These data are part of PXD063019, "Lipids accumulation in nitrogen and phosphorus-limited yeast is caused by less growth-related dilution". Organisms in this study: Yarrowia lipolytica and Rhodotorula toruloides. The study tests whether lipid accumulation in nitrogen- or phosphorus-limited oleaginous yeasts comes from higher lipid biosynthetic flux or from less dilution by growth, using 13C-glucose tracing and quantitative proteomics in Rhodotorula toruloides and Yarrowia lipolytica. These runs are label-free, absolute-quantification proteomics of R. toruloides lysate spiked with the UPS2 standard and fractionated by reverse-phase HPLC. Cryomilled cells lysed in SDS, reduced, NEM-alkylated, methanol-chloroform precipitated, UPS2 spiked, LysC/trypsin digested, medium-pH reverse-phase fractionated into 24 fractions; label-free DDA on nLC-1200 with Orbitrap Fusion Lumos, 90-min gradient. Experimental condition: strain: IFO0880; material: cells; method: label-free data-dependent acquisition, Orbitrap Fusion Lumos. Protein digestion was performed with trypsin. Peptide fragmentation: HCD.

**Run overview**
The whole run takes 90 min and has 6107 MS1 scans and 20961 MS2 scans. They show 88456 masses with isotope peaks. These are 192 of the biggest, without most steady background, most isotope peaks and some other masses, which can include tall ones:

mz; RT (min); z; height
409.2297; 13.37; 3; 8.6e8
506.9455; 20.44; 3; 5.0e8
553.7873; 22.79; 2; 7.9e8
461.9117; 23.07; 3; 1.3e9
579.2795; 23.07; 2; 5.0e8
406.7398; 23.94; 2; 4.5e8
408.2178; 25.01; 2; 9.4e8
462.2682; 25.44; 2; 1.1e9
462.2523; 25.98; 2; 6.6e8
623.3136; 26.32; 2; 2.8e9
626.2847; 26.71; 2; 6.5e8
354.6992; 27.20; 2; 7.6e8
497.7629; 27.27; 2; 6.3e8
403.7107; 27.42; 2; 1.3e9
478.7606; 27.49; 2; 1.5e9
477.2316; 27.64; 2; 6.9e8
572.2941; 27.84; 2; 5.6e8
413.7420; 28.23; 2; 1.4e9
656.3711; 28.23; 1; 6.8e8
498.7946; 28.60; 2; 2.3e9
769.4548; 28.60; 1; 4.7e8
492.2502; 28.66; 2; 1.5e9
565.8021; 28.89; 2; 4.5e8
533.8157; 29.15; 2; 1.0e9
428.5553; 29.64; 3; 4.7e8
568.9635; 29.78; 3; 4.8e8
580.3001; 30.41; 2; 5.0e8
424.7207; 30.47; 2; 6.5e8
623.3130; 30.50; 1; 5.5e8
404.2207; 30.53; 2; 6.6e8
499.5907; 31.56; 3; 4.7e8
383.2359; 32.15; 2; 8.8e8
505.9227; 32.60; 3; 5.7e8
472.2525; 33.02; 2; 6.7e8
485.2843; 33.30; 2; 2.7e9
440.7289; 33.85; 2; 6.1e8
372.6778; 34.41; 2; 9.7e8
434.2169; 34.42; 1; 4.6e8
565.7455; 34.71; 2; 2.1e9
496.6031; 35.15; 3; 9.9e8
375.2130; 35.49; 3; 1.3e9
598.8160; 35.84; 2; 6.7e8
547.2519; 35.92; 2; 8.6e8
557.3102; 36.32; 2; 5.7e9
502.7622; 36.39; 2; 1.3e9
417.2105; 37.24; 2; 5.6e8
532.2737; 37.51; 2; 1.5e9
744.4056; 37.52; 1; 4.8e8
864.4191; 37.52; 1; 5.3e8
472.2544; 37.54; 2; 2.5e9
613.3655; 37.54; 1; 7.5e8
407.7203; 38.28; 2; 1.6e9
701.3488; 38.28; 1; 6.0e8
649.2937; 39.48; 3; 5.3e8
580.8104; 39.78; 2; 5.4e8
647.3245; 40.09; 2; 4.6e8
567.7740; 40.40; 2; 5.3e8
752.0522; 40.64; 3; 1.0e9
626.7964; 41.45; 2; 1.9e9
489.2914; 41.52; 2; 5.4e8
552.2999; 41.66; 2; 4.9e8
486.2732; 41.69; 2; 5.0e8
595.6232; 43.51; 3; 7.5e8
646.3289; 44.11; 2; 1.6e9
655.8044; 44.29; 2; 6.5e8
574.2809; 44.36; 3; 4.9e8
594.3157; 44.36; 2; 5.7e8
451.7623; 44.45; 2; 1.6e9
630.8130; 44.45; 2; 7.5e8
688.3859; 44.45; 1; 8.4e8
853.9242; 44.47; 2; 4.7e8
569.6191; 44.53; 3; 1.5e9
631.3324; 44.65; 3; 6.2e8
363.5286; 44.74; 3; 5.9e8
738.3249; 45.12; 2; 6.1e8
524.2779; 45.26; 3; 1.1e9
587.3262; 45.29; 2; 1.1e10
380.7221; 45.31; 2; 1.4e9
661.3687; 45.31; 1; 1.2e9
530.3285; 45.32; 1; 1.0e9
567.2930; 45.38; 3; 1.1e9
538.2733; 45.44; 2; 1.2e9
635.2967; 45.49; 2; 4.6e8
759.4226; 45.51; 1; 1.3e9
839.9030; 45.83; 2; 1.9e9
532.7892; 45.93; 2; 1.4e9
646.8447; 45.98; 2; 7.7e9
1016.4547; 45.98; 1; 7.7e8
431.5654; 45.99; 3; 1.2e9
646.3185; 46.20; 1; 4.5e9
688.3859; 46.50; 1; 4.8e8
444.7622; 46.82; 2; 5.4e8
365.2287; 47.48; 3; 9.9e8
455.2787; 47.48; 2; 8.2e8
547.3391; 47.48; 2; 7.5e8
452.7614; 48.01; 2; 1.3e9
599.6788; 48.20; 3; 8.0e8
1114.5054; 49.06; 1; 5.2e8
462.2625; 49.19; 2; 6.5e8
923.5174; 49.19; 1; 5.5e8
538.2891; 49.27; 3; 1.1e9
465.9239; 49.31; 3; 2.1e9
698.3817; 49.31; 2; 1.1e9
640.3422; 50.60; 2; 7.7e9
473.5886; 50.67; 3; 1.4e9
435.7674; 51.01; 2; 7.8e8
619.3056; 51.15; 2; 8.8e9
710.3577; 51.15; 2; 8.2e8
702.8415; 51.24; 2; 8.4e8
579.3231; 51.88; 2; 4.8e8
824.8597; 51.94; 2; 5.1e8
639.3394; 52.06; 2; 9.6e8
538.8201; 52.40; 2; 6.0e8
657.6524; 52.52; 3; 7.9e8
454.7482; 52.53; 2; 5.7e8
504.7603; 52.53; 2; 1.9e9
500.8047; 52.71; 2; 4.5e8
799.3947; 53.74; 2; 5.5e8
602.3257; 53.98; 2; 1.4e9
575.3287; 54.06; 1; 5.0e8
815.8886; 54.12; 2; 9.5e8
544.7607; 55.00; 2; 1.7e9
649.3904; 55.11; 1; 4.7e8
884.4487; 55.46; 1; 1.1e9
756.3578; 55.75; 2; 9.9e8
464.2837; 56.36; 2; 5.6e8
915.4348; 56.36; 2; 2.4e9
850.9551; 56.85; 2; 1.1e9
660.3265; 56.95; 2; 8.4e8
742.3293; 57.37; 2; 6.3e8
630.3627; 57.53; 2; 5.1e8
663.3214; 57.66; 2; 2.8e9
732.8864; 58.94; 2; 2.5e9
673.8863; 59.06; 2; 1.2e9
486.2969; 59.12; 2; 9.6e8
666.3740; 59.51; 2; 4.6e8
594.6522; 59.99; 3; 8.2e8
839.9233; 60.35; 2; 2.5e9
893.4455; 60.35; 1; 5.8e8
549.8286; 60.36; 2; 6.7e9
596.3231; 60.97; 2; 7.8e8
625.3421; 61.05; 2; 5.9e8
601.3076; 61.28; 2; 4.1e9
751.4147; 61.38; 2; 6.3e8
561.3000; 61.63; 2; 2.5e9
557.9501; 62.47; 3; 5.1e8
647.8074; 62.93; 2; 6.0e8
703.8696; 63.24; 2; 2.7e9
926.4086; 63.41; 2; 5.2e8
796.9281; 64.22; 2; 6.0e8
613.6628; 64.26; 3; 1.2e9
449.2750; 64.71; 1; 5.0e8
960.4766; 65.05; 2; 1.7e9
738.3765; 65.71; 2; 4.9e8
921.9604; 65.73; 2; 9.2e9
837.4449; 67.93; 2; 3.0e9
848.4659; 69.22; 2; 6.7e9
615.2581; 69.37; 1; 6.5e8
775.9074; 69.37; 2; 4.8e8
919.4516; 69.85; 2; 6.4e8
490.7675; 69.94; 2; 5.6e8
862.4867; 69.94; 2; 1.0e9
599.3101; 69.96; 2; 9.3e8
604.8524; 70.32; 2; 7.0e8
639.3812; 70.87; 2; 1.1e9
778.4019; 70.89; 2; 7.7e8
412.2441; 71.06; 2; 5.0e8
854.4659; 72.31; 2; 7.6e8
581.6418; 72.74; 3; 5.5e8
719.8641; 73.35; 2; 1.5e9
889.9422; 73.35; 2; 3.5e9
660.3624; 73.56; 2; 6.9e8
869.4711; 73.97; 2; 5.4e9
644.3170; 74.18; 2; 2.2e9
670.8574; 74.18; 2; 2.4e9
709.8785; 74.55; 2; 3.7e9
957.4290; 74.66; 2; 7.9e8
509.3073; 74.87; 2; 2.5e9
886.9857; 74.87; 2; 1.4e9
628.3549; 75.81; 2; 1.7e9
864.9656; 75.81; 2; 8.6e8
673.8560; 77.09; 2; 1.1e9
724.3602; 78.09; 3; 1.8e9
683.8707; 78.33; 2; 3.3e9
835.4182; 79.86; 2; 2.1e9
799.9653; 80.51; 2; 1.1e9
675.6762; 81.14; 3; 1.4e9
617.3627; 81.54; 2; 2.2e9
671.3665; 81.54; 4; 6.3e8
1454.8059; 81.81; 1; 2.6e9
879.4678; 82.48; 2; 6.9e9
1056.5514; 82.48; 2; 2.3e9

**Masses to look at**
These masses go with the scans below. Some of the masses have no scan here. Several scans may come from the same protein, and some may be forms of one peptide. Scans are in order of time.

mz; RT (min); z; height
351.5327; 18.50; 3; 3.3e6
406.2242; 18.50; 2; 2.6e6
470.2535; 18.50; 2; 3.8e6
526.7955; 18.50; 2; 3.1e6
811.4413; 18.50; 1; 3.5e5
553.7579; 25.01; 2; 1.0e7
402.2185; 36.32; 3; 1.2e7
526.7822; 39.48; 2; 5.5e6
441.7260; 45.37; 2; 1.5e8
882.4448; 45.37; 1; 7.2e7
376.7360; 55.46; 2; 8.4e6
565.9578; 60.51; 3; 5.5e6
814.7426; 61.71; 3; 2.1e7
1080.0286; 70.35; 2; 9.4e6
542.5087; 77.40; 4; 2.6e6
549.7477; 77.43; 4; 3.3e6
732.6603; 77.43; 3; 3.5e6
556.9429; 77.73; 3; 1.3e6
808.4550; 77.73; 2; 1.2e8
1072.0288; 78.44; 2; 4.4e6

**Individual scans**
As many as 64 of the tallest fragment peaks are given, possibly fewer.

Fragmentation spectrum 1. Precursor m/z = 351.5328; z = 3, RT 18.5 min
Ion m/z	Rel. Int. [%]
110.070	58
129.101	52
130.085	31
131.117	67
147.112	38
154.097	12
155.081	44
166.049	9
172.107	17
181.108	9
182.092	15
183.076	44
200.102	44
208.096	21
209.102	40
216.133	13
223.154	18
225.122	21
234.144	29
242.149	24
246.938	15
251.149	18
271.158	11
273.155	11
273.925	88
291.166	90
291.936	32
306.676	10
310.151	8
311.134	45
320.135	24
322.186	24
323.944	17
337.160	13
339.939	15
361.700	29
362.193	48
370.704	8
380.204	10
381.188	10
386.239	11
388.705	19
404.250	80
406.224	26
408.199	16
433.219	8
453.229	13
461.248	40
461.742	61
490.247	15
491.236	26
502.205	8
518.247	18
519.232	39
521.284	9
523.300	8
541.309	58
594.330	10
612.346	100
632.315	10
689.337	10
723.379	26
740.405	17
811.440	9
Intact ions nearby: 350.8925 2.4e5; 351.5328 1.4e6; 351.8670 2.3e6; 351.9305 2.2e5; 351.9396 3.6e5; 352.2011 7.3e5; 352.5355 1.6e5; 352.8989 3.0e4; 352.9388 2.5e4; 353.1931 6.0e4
Leading candidate: LQAQAHIGSK 99%
Source protein: Small ribosomal subunit protein uS2 (FGENESH: predicted gene_3.346, A0A061AVR2)
Ions assigned:
110.070,Imm-H
129.101,y1-H2O
130.085,y1-NH3
147.112,y1
172.107,internal-QA-CO
181.108,internal-AH-CO
200.102,internal-QA
209.102,internal-AH
216.133,y2-H2O
223.154,internal-HI-CO
225.122,b2-NH3
234.144,y2
242.149,b2
251.149,internal-HI
271.158,y5^2
273.155,y3-H2O
291.166,y3
306.676,y6^2
322.186,internal-AHI
337.160,internal-QAH
361.700,y7-H2O^2
362.193,y7-NH3^2
370.704,y7^2
386.239,y4-H2O
404.250,y4
406.224,y8^2
408.199,internal-AQAH
461.248,y9-H2O^2
461.742,y9-NH3^2
523.300,y5-H2O
541.309,y5
594.330,y6-H2O
612.346,y6
632.315,b6-NH3
723.379,y7-NH3
740.405,y7
811.440,y8

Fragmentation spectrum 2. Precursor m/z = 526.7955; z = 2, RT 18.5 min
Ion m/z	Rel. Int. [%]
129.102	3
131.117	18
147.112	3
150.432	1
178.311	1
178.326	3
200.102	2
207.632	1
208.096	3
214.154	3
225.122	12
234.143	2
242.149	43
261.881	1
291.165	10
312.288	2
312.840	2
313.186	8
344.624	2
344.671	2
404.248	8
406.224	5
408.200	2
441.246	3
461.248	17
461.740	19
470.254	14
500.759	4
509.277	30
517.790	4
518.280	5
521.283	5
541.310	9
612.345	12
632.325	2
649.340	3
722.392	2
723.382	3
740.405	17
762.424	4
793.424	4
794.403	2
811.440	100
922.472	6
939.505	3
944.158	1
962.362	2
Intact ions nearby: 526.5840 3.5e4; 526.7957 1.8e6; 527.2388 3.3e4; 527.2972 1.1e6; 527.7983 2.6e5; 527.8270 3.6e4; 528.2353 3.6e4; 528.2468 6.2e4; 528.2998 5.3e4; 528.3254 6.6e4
Same neutral mass as scan 1, at another charge and at about the same time. The peaks in common include scan 1's y2, y3, y4, y5, y6, y7, y8 and y8^2.
Leading candidate: LQAQAHIGSK 99%
Source protein: Small ribosomal subunit protein uS2 (FGENESH: predicted gene_3.346, A0A061AVR2)
Ions assigned:
129.102,y1-H2O
147.112,y1
200.102,internal-QA
214.154,a2
225.122,b2-NH3
234.143,y2
242.149,b2
291.165,y3
313.186,b3
404.248,y4
406.224,y8^2
408.200,internal-AQAH
441.246,b4
461.248,y9-H2O^2
461.740,y9-NH3^2
470.254,y9^2
517.790,precursor-H2O^2
518.280,precursor-NH3^2
541.310,y5
612.345,y6
649.340,b6
722.392,y7-H2O
723.382,y7-NH3
740.405,y7
762.424,b7
793.424,y8-H2O
794.403,y8-NH3
811.440,y8
922.472,y9-NH3
939.505,y9

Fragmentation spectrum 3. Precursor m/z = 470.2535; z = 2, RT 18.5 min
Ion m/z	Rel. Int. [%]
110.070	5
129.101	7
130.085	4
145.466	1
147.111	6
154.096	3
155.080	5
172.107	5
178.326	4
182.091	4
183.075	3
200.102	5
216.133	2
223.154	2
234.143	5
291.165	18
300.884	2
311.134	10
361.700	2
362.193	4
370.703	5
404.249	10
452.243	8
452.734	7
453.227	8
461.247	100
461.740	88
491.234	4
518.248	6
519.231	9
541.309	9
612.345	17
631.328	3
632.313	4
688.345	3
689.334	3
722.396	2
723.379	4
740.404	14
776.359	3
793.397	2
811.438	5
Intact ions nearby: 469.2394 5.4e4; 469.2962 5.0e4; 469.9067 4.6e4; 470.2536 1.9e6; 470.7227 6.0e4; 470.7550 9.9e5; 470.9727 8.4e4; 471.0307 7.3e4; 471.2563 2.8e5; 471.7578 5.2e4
Relative to scan 2, this peptide measures about 113.08 Da lighter. The two peak together, so the shorter may have broken off the longer in the ion source. The peaks in common include that scan's y1, y2, y3, y4, y5, y6, y7 and y8. Moved by the same mass: that scan's b3 to 200.102 (b2 here).
Leading candidate: QAQAHIGSK 99%
Source protein: Small ribosomal subunit protein uS2 (FGENESH: predicted gene_3.346, A0A061AVR2)
Ions assigned:
110.070,Imm-H
129.101,y1-H2O
130.085,y1-NH3
147.111,y1
172.107,a2
182.091,b2-H2O
183.075,b2-NH3
200.102,b2
216.133,y2-H2O
234.143,y2
291.165,y3
311.134,b3-NH3
361.700,y7-H2O^2
362.193,y7-NH3^2
370.703,y7^2
404.249,y4
461.247,precursor-H2O^2
461.740,precursor-NH3^2
518.248,b5-H2O
519.231,b5-NH3
541.309,y5
612.345,y6
631.328,b6-H2O
632.313,b6-NH3
688.345,b7-H2O
689.334,b7-NH3
722.396,y7-H2O
723.379,y7-NH3
740.404,y7
776.359,b8-NH3
793.397,b8
811.438,y8

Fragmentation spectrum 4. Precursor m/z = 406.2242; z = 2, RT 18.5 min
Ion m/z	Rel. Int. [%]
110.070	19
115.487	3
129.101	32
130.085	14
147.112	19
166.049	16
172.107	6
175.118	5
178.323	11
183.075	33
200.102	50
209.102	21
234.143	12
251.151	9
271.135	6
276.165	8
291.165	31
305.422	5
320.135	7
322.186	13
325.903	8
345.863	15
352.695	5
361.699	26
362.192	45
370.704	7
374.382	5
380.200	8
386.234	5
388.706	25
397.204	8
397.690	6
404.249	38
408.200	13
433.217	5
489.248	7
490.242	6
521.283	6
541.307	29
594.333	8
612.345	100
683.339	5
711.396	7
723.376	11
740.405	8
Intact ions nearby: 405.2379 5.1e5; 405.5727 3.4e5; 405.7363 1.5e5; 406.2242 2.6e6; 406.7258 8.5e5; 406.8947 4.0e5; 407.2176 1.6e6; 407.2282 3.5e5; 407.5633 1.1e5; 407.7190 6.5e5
Relative to scan 3, the neutral mass is about 128.06 Da lighter. The two peak together, so the shorter may have broken off the longer in the ion source. The peaks in common include that scan's y1, y2, y3, y4, y5, y6, y7 and y7^2.
Leading candidate: AQAHIGSK 99%
Source protein: Small ribosomal subunit protein uS2 (FGENESH: predicted gene_3.346, A0A061AVR2)
Ions assigned:
110.070,Imm-H
129.101,y1-H2O
130.085,y1-NH3
147.112,y1
172.107,a2
183.075,b2-NH3
200.102,b2
209.102,internal-AH
234.143,y2
251.151,internal-HI
271.135,b3
291.165,y3
322.186,internal-AHI
361.699,y7-H2O^2
362.192,y7-NH3^2
370.704,y7^2
380.200,a4
386.234,y4-H2O
404.249,y4
408.200,b4
521.283,b5
541.307,y5
594.333,y6-H2O
612.345,y6
723.376,y7-NH3
740.405,y7

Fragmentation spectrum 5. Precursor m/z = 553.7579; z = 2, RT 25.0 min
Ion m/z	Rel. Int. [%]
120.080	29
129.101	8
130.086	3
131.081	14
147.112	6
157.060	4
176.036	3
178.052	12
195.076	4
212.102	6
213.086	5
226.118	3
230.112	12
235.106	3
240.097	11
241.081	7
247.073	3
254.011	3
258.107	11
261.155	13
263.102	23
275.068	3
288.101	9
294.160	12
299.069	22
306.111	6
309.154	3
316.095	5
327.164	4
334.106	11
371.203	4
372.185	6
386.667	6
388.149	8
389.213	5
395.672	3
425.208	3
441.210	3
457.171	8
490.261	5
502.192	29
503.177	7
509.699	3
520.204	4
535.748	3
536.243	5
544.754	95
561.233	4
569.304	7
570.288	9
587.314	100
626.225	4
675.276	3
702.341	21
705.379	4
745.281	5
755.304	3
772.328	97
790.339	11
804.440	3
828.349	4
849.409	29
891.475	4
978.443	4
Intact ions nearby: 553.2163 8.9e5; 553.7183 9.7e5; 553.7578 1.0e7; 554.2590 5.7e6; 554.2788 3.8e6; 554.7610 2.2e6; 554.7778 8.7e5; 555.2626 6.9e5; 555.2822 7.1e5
Leading candidate: QEFDPTQNK 99%
Source protein: precorrin-2 dehydrogenase (AAT19DRAFT_13569, A0A2T0ABX6)
Ions assigned:
120.080,Imm-F
129.101,y1-H2O
130.086,y1-NH3
147.112,y1
213.086,internal-DP
230.112,a2
235.106,internal-FD-CO
240.097,b2-H2O
241.081,b2-NH3
258.107,b2
261.155,y2
263.102,internal-FD
294.160,y5^2
309.154,internal-PTQ-H2O
327.164,internal-PTQ
371.203,y3-H2O
372.185,y3-NH3
388.149,b3-NH3
389.213,y3
425.208,y7^2
441.210,internal-PTQN
490.261,y4
502.192,b4-H2O
503.177,b4-NH3
520.204,b4
544.754,precursor-H2O^2
569.304,y5-H2O
570.288,y5-NH3
587.314,y5
702.341,y6
828.349,b7-H2O
849.409,y7
978.443,y8

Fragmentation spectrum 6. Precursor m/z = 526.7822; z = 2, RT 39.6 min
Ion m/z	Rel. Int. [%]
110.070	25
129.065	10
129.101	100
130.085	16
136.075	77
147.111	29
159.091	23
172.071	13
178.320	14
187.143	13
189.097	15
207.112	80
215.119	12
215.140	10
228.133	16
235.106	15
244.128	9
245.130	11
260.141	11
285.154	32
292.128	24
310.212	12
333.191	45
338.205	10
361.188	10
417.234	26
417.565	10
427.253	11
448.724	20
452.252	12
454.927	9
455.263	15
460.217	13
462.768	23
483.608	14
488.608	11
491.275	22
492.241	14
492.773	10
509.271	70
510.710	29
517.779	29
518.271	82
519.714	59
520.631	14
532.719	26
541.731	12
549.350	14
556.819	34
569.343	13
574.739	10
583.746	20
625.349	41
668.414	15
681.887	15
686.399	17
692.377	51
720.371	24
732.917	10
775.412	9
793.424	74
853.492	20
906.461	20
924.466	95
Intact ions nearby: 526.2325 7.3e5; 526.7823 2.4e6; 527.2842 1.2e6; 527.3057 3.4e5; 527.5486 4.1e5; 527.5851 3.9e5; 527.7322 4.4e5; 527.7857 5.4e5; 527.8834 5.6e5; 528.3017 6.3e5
Leading candidate: KMTPYVWK 98%
Source protein: Small ribosomal subunit protein uS2 (FGENESH: predicted gene_3.346, A0A061AVR2)
Ions assigned:
129.101,y1-H2O
130.085,y1-NH3
136.075,Imm-Y
147.111,y1
159.091,Imm-W
260.141,b2
333.191,y2
361.188,b3
517.779,precursor-H2O^2
518.271,precursor-NH3^2
692.377,y5
720.371,b6
775.412,y6-H2O
793.424,y6
906.461,b7
924.466,y7

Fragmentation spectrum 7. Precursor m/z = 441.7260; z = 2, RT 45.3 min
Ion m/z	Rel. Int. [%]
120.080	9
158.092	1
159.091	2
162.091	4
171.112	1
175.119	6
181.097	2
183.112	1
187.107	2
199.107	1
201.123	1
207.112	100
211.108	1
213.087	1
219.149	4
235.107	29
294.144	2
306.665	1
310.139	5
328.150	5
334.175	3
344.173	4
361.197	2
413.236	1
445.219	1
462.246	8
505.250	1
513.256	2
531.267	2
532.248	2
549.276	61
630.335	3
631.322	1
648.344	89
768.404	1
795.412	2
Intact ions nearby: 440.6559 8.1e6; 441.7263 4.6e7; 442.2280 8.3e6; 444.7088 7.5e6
Leading candidate: SFVSTWR 99%
Source protein: Activatorof Hsp90 ATPase, N-terminal domain containing protein (Rt10032_c16g5653, A0A511KP51)
Ions assigned:
120.080,Imm-F
158.092,y1-NH3
159.091,Imm-W
175.119,y1
187.107,internal-VS
207.112,a2
235.107,b2
334.175,b3
344.173,y2-NH3
361.197,y2
445.219,y3-NH3
462.246,y3
531.267,y4-H2O
532.248,y4-NH3
549.276,y4
630.335,y5-H2O
631.322,y5-NH3
648.344,y5
795.412,y6

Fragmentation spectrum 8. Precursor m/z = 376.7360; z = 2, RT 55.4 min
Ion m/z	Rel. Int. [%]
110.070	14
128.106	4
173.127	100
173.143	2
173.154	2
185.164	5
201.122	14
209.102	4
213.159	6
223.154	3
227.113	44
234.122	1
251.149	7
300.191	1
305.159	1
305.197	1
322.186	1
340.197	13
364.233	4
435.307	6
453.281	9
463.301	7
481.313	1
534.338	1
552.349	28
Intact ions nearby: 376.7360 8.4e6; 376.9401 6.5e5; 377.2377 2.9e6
Leading candidate: TVLVLAH 80%; TVVLLAH 5%
Source protein: a variant or close relative of 1,4-alpha-glucan-branching enzyme (FGENESH: predicted gene_2.602, A0A0K3CA92), if the peptide is right
Ions assigned (top candidate):
110.070,Imm-H
173.127,a2
185.164,internal-VL-CO
201.122,b2
209.102,y2-H2O
213.159,internal-VL
227.113,y2
322.186,y3-H2O
340.197,y3
552.349,y5

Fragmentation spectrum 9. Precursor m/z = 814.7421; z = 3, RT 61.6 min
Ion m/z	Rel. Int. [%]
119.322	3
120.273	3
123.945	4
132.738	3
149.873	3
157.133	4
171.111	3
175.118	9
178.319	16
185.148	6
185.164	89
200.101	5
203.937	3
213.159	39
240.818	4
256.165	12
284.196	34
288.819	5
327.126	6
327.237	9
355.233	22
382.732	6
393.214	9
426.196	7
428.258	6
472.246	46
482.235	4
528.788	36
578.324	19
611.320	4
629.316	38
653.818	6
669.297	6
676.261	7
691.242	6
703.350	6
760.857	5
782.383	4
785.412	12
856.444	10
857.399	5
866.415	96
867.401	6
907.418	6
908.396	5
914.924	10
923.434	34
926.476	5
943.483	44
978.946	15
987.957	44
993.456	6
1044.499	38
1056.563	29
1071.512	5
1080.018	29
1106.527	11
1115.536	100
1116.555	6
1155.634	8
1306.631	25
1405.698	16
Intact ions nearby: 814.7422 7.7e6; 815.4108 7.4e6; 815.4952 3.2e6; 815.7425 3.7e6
Leading candidate: VIAAIENPNDVC(+47.98)VISARPYGHR 90%
Source protein: Small ribosomal subunit protein uS2 (FGENESH: predicted gene_3.346, A0A061AVR2)
Ions assigned:
175.118,y1
185.164,a2
213.159,b2
256.165,internal-IAA
284.196,b3
327.126,internal-PND
327.237,a4
355.233,b4
393.214,y6^2
426.196,internal-PNDV
428.258,internal-ISAR
472.246,y8^2
528.788,y9^2
578.324,y10^2
629.316,y5
653.818,y11^2
676.261,internal-PNDVC(+47.98)V
703.350,y12^2
785.412,y6
856.444,y7
857.399,y15-H2O^2
866.415,y15^2
914.924,y16-NH3^2
923.434,y16^2
943.483,y8
978.946,y17-H2O^2
987.957,y17^2
1044.499,y18^2
1056.563,y9
1071.512,y19-NH3^2
1080.018,y19^2
1106.527,y20-H2O^2
1115.536,y20^2
1155.634,y10
1306.631,y11
1405.698,y12

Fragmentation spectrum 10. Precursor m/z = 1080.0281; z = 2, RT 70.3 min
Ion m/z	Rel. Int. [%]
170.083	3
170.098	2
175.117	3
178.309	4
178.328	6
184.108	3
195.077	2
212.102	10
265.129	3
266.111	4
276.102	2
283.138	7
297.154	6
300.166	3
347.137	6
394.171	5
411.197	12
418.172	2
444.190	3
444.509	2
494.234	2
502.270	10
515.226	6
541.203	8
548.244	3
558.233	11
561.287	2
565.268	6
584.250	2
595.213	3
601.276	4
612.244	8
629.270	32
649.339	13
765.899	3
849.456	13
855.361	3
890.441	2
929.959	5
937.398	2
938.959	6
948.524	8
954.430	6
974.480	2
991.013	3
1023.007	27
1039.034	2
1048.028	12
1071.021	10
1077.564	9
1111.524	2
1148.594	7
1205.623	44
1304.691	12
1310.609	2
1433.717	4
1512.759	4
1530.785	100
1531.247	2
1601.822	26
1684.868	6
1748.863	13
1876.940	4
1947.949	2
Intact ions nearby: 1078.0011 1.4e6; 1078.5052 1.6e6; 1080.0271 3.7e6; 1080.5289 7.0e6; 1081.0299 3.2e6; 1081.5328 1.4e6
Leading candidate: NPAQM(+15.99)APEVGAEVSLFGGNVR 99%
Source protein: Activatorof Hsp90 ATPase, N-terminal domain containing protein (Rt10032_c16g5653, A0A511KP51)
Ions assigned:
175.117,y1
184.108,a2
195.077,b2-NH3
212.102,b2
265.129,b3-H2O
266.111,b3-NH3
276.102,internal-QM(+15.99)
283.138,b3
297.154,internal-PAQ
347.137,internal-AQM(+15.99)
394.171,b4-NH3
411.197,b4
418.172,internal-AQM(+15.99)A
444.190,internal-PAQM(+15.99)
494.234,b5-CH4SO
502.270,y5
515.226,internal-PAQM(+15.99)A
541.203,b5-NH3
558.233,b5
565.268,b6-CH4SO
601.276,a6
612.244,b6-NH3
629.270,b6
649.339,y6
765.899,y15^2
849.456,y8
855.361,b8
929.959,y18-H2O^2
937.398,b9-NH3
938.959,y18^2
948.524,y9
954.430,b9
974.480,y19^2
991.013,y20-CH4SO^2
1023.007,y20^2
1048.028,precursor-CH4SO^2
1071.021,precursor-H2O^2
1077.564,y10
1148.594,y11
1205.623,y12
1304.691,y13
1310.609,b13
1433.717,y14
1512.759,y15-H2O
1530.785,y15
1601.822,y16
1684.868,y17-CH4SO
1748.863,y17
1947.949,y19

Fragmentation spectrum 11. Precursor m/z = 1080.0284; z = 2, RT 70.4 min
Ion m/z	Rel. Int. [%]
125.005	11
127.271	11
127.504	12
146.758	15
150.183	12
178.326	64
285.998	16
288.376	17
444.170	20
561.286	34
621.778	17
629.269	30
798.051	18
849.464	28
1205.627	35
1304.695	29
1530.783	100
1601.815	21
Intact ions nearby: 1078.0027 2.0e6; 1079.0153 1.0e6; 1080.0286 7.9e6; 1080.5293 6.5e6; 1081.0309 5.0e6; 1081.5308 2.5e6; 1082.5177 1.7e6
Same precursor as scan 10 and at about the same time. Shared peaks include scan 10's b6, y8, y12, y13, y15 and y16.
Leading candidate: NPAQM(+15.99)APEVGAEVSLFGGNVR 90%
Source protein: Activatorof Hsp90 ATPase, N-terminal domain containing protein (Rt10032_c16g5653, A0A511KP51)
Ions assigned:
629.269,b6
849.464,y8
1205.627,y12
1304.695,y13
1530.783,y15
1601.815,y16

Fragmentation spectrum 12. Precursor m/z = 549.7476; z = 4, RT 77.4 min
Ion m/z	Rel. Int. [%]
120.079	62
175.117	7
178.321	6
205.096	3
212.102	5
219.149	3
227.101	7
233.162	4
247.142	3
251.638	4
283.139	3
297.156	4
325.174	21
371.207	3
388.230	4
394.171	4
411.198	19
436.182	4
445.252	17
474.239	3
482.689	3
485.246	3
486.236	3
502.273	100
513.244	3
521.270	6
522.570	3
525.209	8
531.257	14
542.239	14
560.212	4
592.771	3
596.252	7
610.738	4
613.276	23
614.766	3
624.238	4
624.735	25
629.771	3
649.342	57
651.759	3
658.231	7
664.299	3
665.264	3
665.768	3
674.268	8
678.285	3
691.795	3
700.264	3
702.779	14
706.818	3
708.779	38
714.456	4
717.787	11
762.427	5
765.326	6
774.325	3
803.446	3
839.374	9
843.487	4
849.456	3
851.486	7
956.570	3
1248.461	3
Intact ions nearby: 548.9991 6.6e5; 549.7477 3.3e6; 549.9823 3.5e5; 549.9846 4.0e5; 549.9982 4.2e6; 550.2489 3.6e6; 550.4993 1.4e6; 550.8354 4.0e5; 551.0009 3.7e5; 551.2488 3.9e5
Relative to scan 10, the neutral mass is about 36.92 Da heavier. Recurring here: that scan's b2, b3, b4, y1, y5, y6 and y8.
Leading candidate: NPAQMAPEVGAEVSLFGGNVR, carrying an iron(III) ion in place of three protons (+52.911 Da) at an undetermined site 90%
Source protein: Activatorof Hsp90 ATPase, N-terminal domain containing protein (Rt10032_c16g5653, A0A511KP51)
Ions assigned:
120.079,Imm-F
175.117,y1
205.096,internal-FG
212.102,b2
227.101,internal-PE
251.638,y5^2
283.139,b3
297.156,internal-PAQ
325.174,y6^2
371.207,y3-NH3
388.230,y3
394.171,b4-NH3
411.198,b4
445.252,y4
485.246,y5-NH3
502.273,y5
525.209,b5-NH3
542.239,b5
596.252,b6-NH3
613.276,b6
629.771,y12^2
649.342,y6
762.427,y7
839.374,b8
849.456,y8
1248.461,b12

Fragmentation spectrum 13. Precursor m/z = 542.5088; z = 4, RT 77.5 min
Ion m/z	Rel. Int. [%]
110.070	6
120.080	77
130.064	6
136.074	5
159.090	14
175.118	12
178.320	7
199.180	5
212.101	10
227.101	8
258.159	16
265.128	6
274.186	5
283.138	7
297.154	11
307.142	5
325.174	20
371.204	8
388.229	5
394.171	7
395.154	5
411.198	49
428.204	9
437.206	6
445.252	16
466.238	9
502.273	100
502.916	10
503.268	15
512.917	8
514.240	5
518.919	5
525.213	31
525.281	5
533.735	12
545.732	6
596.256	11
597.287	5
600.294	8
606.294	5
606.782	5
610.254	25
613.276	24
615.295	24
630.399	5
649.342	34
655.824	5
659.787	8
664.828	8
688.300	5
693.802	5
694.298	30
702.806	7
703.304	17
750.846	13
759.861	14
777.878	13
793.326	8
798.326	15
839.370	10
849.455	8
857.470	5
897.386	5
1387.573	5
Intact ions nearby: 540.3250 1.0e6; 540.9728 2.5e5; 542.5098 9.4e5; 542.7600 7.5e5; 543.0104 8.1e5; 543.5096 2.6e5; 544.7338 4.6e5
Against scan 10, this peptide measures about 7.96 Da heavier. Shared peaks include that scan's b2, b3, b4, y1, y5, y6 and y8.
Leading candidate: NPAQMAPEVGAEVSLFGGNVR with an aluminium ion in place of three protons (+23.958 Da) (unlocalised) 90%
Source protein: Activatorof Hsp90 ATPase, N-terminal domain containing protein (Rt10032_c16g5653, A0A511KP51)
Ions assigned:
120.080,Imm-F
175.118,y1
212.101,b2
227.101,internal-PE
265.128,b3-H2O
274.186,y2
283.138,b3
297.154,internal-PAQ
325.174,y6^2
371.204,y3-NH3
388.229,y3
394.171,b4-NH3
411.198,b4
445.252,y4
502.273,y5
525.213,b5-NH3
596.256,b6-NH3
606.294,y12-H2O^2
606.782,y12-NH3^2
613.276,b6
615.295,y12^2
649.342,y6
655.824,y13-H2O^2
664.828,y13^2
777.878,y15^2
839.370,b8
849.455,y8
1387.573,b14-H2O

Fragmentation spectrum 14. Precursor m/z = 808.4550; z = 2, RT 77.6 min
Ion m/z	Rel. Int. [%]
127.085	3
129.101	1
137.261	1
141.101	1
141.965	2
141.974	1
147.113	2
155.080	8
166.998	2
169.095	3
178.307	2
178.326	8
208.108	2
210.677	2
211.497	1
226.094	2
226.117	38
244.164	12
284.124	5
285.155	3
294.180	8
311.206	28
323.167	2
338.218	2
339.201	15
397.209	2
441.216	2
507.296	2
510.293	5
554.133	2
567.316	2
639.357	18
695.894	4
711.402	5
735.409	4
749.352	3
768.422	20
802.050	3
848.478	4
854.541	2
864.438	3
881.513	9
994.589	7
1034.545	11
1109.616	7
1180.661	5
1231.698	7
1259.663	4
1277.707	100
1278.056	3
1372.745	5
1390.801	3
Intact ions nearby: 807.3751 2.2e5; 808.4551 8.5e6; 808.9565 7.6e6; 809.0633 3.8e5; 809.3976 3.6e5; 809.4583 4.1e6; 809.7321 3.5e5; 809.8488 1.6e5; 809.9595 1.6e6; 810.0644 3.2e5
Leading candidate: GPALPADLLGPEAGIPK 99%
Source protein: BY PROTMAP: gi|472586754|gb|EMS24273.1| signal recognition particle subunit SRP19 [Rhodosporidium toruloides NP11] gi|647398167|emb|CDR41797.1| RHTO0S06e06502g1_1 [Rhodosporidium toruloides] (FGENESH: predicted gene_3.440, A0A0K3CB61)
Ions assigned:
127.085,a2
129.101,y1-H2O
141.101,internal-PA-CO
147.113,y1
155.080,b2
169.095,internal-PA
208.108,b3-H2O
226.117,b3
244.164,y2
284.124,internal-PAD
311.206,a4
339.201,b4
397.209,internal-LPAD
507.296,b6
510.293,internal-PADLL
567.316,internal-PADLLG
639.357,y13^2
695.894,y14^2
711.402,y7
735.409,b8
768.422,y8
848.478,b9
881.513,y9
994.589,y10
1109.616,y11
1180.661,y12
1259.663,b14
1277.707,y13
1372.745,b15
1390.801,y14

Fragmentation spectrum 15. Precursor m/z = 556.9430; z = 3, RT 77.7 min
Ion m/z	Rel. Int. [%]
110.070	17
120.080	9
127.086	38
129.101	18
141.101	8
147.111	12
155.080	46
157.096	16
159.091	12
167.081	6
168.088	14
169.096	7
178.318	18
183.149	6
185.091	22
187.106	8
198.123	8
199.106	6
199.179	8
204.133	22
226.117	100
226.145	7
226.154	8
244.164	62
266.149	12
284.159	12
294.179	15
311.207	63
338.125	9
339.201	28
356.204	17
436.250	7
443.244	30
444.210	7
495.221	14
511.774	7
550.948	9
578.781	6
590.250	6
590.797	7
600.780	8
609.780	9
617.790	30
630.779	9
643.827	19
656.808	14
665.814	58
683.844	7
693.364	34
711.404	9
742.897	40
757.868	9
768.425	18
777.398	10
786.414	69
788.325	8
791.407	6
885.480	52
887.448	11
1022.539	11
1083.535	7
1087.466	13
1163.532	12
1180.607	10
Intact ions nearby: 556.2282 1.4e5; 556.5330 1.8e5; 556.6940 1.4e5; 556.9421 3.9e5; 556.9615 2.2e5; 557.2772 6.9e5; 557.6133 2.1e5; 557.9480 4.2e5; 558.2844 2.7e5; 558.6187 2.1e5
Against scan 14, this peptide measures about 52.91 Da heavier. The peaks in common include that scan's b2, b3, b4, y1, y2, y7 and y8. Moved by the same mass, divided by the ion's charge: scan 14's b8 to 788.325, y13^2 to 665.814.
Leading candidate: GPALPADLLGPEAGIPK plus an iron(III) ion in place of three protons (+52.911 Da), site not determined 90%
Source protein: BY PROTMAP: gi|472586754|gb|EMS24273.1| signal recognition particle subunit SRP19 [Rhodosporidium toruloides NP11] gi|647398167|emb|CDR41797.1| RHTO0S06e06502g1_1 [Rhodosporidium toruloides] (FGENESH: predicted gene_3.440, A0A0K3CB61)
Ions assigned:
127.086,a2
129.101,y1-H2O
147.111,y1
155.080,b2
198.123,a3
226.117,b3
226.154,y2-H2O
244.164,y2
311.207,a4
339.201,b4
356.204,y7^2
436.250,b5
550.948,precursor-H2O^3
656.808,y13-H2O^2
665.814,y13^2
711.404,y7
757.868,y15^2
768.425,y8
788.325,b8

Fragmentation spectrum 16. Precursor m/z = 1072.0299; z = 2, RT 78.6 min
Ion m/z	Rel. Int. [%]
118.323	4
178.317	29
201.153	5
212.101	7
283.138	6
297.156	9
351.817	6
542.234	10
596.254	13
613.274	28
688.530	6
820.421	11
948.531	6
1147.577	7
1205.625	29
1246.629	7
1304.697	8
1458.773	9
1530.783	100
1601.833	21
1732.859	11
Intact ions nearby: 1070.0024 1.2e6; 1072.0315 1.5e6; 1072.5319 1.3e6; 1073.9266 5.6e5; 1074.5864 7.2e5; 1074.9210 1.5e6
Against scan 10, this peptide measures about 16.00 Da lighter. Recurring here: scan 10's b2, b3, y9, y12, y13, y15 and y16. Moved by the same mass: scan 10's b5 to 542.234, b6 to 613.274, y17 to 1732.859.
Leading candidate: NPAQMAPEVGAEVSLFGGNVR 90%
Source protein: Activatorof Hsp90 ATPase, N-terminal domain containing protein (Rt10032_c16g5653, A0A511KP51)
Ions assigned:
212.101,b2
283.138,b3
297.156,internal-PAQ
542.234,b5
596.254,b6-NH3
613.274,b6
948.531,y9
1205.625,y12
1304.697,y13
1530.783,y15
1601.833,y16
1732.859,y17

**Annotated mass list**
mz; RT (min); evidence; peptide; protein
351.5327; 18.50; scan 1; LQAQAHIGSK; Small ribosomal subunit protein uS2 (A0A061AVR2)
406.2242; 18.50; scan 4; AQAHIGSK; Small ribosomal subunit protein uS2 (A0A061AVR2)
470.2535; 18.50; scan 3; QAQAHIGSK; Small ribosomal subunit protein uS2 (A0A061AVR2)
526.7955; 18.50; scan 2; LQAQAHIGSK; Small ribosomal subunit protein uS2 (A0A061AVR2)
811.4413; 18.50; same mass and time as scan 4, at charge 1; AQAHIGSK; Small ribosomal subunit protein uS2 (A0A061AVR2)
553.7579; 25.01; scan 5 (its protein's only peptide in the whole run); QEFDPTQNK; precorrin-2 dehydrogenase (A0A2T0ABX6) (rests on one peptide)
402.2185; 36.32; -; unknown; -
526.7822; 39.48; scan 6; KMTPYVWK; Small ribosomal subunit protein uS2 (A0A061AVR2)
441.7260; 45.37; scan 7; SFVSTWR; Activatorof Hsp90 ATPase, N-terminal domain containing protein (A0A511KP51)
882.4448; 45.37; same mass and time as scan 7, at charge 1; SFVSTWR; Activatorof Hsp90 ATPase, N-terminal domain containing protein (A0A511KP51)
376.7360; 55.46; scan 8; TVLVLAH (uncertain); a variant or close relative of 1,4-alpha-glucan-branching enzyme (A0A0K3CA92), if the peptide is right
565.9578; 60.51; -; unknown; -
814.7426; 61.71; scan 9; VIAAIENPNDVC(+47.98)VISARPYGHR; Small ribosomal subunit protein uS2 (A0A061AVR2)
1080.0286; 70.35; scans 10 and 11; NPAQM(+15.99)APEVGAEVSLFGGNVR; Activatorof Hsp90 ATPase, N-terminal domain containing protein (A0A511KP51)
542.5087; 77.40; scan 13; NPAQMAPEVGAEVSLFGGNVR with an aluminium ion in place of three protons (+23.958 Da); the site is not settled; Activatorof Hsp90 ATPase, N-terminal domain containing protein (A0A511KP51)
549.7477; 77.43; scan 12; NPAQMAPEVGAEVSLFGGNVR and an iron(III) ion in place of three protons (+52.911 Da), position not fixed by the fragments; Activatorof Hsp90 ATPase, N-terminal domain containing protein (A0A511KP51)
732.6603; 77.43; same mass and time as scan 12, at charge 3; NPAQMAPEVGAEVSLFGGNVR and an iron(III) ion in place of three protons (+52.911 Da), position not fixed by the fragments; Activatorof Hsp90 ATPase, N-terminal domain containing protein (A0A511KP51)
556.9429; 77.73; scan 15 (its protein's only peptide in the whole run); GPALPADLLGPEAGIPK plus an iron(III) ion in place of three protons (+52.911 Da), site not determined; BY PROTMAP: gi|472586754|gb|EMS24273.1| signal recognition particle subunit SRP19 [Rhodosporidium toruloides NP11] gi|647398167|emb|CDR41797.1| RHTO0S06e06502g1_1 [Rhodosporidium toruloides] (A0A0K3CB61) (rests on one peptide)
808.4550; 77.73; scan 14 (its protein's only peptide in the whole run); GPALPADLLGPEAGIPK; BY PROTMAP: gi|472586754|gb|EMS24273.1| signal recognition particle subunit SRP19 [Rhodosporidium toruloides NP11] gi|647398167|emb|CDR41797.1| RHTO0S06e06502g1_1 [Rhodosporidium toruloides] (A0A0K3CB61) (rests on one peptide)
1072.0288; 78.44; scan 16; NPAQMAPEVGAEVSLFGGNVR; Activatorof Hsp90 ATPase, N-terminal domain containing protein (A0A511KP51)

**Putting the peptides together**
- Scans 1, 2, 3, 4, 6 and 9: 5 peptides of Small ribosomal subunit protein uS2 (FGENESH: predicted gene_3.346, A0A061AVR2). These scans cover residues 21-30, 35-42 and 66-87 of its 293 residues.
- Scans 7, 10, 11, 12, 13 and 16: 2 peptides of Activatorof Hsp90 ATPase, N-terminal domain containing protein (Rt10032_c16g5653, A0A511KP51). These scans cover residues 225-245 and 256-262 of its 388 residues.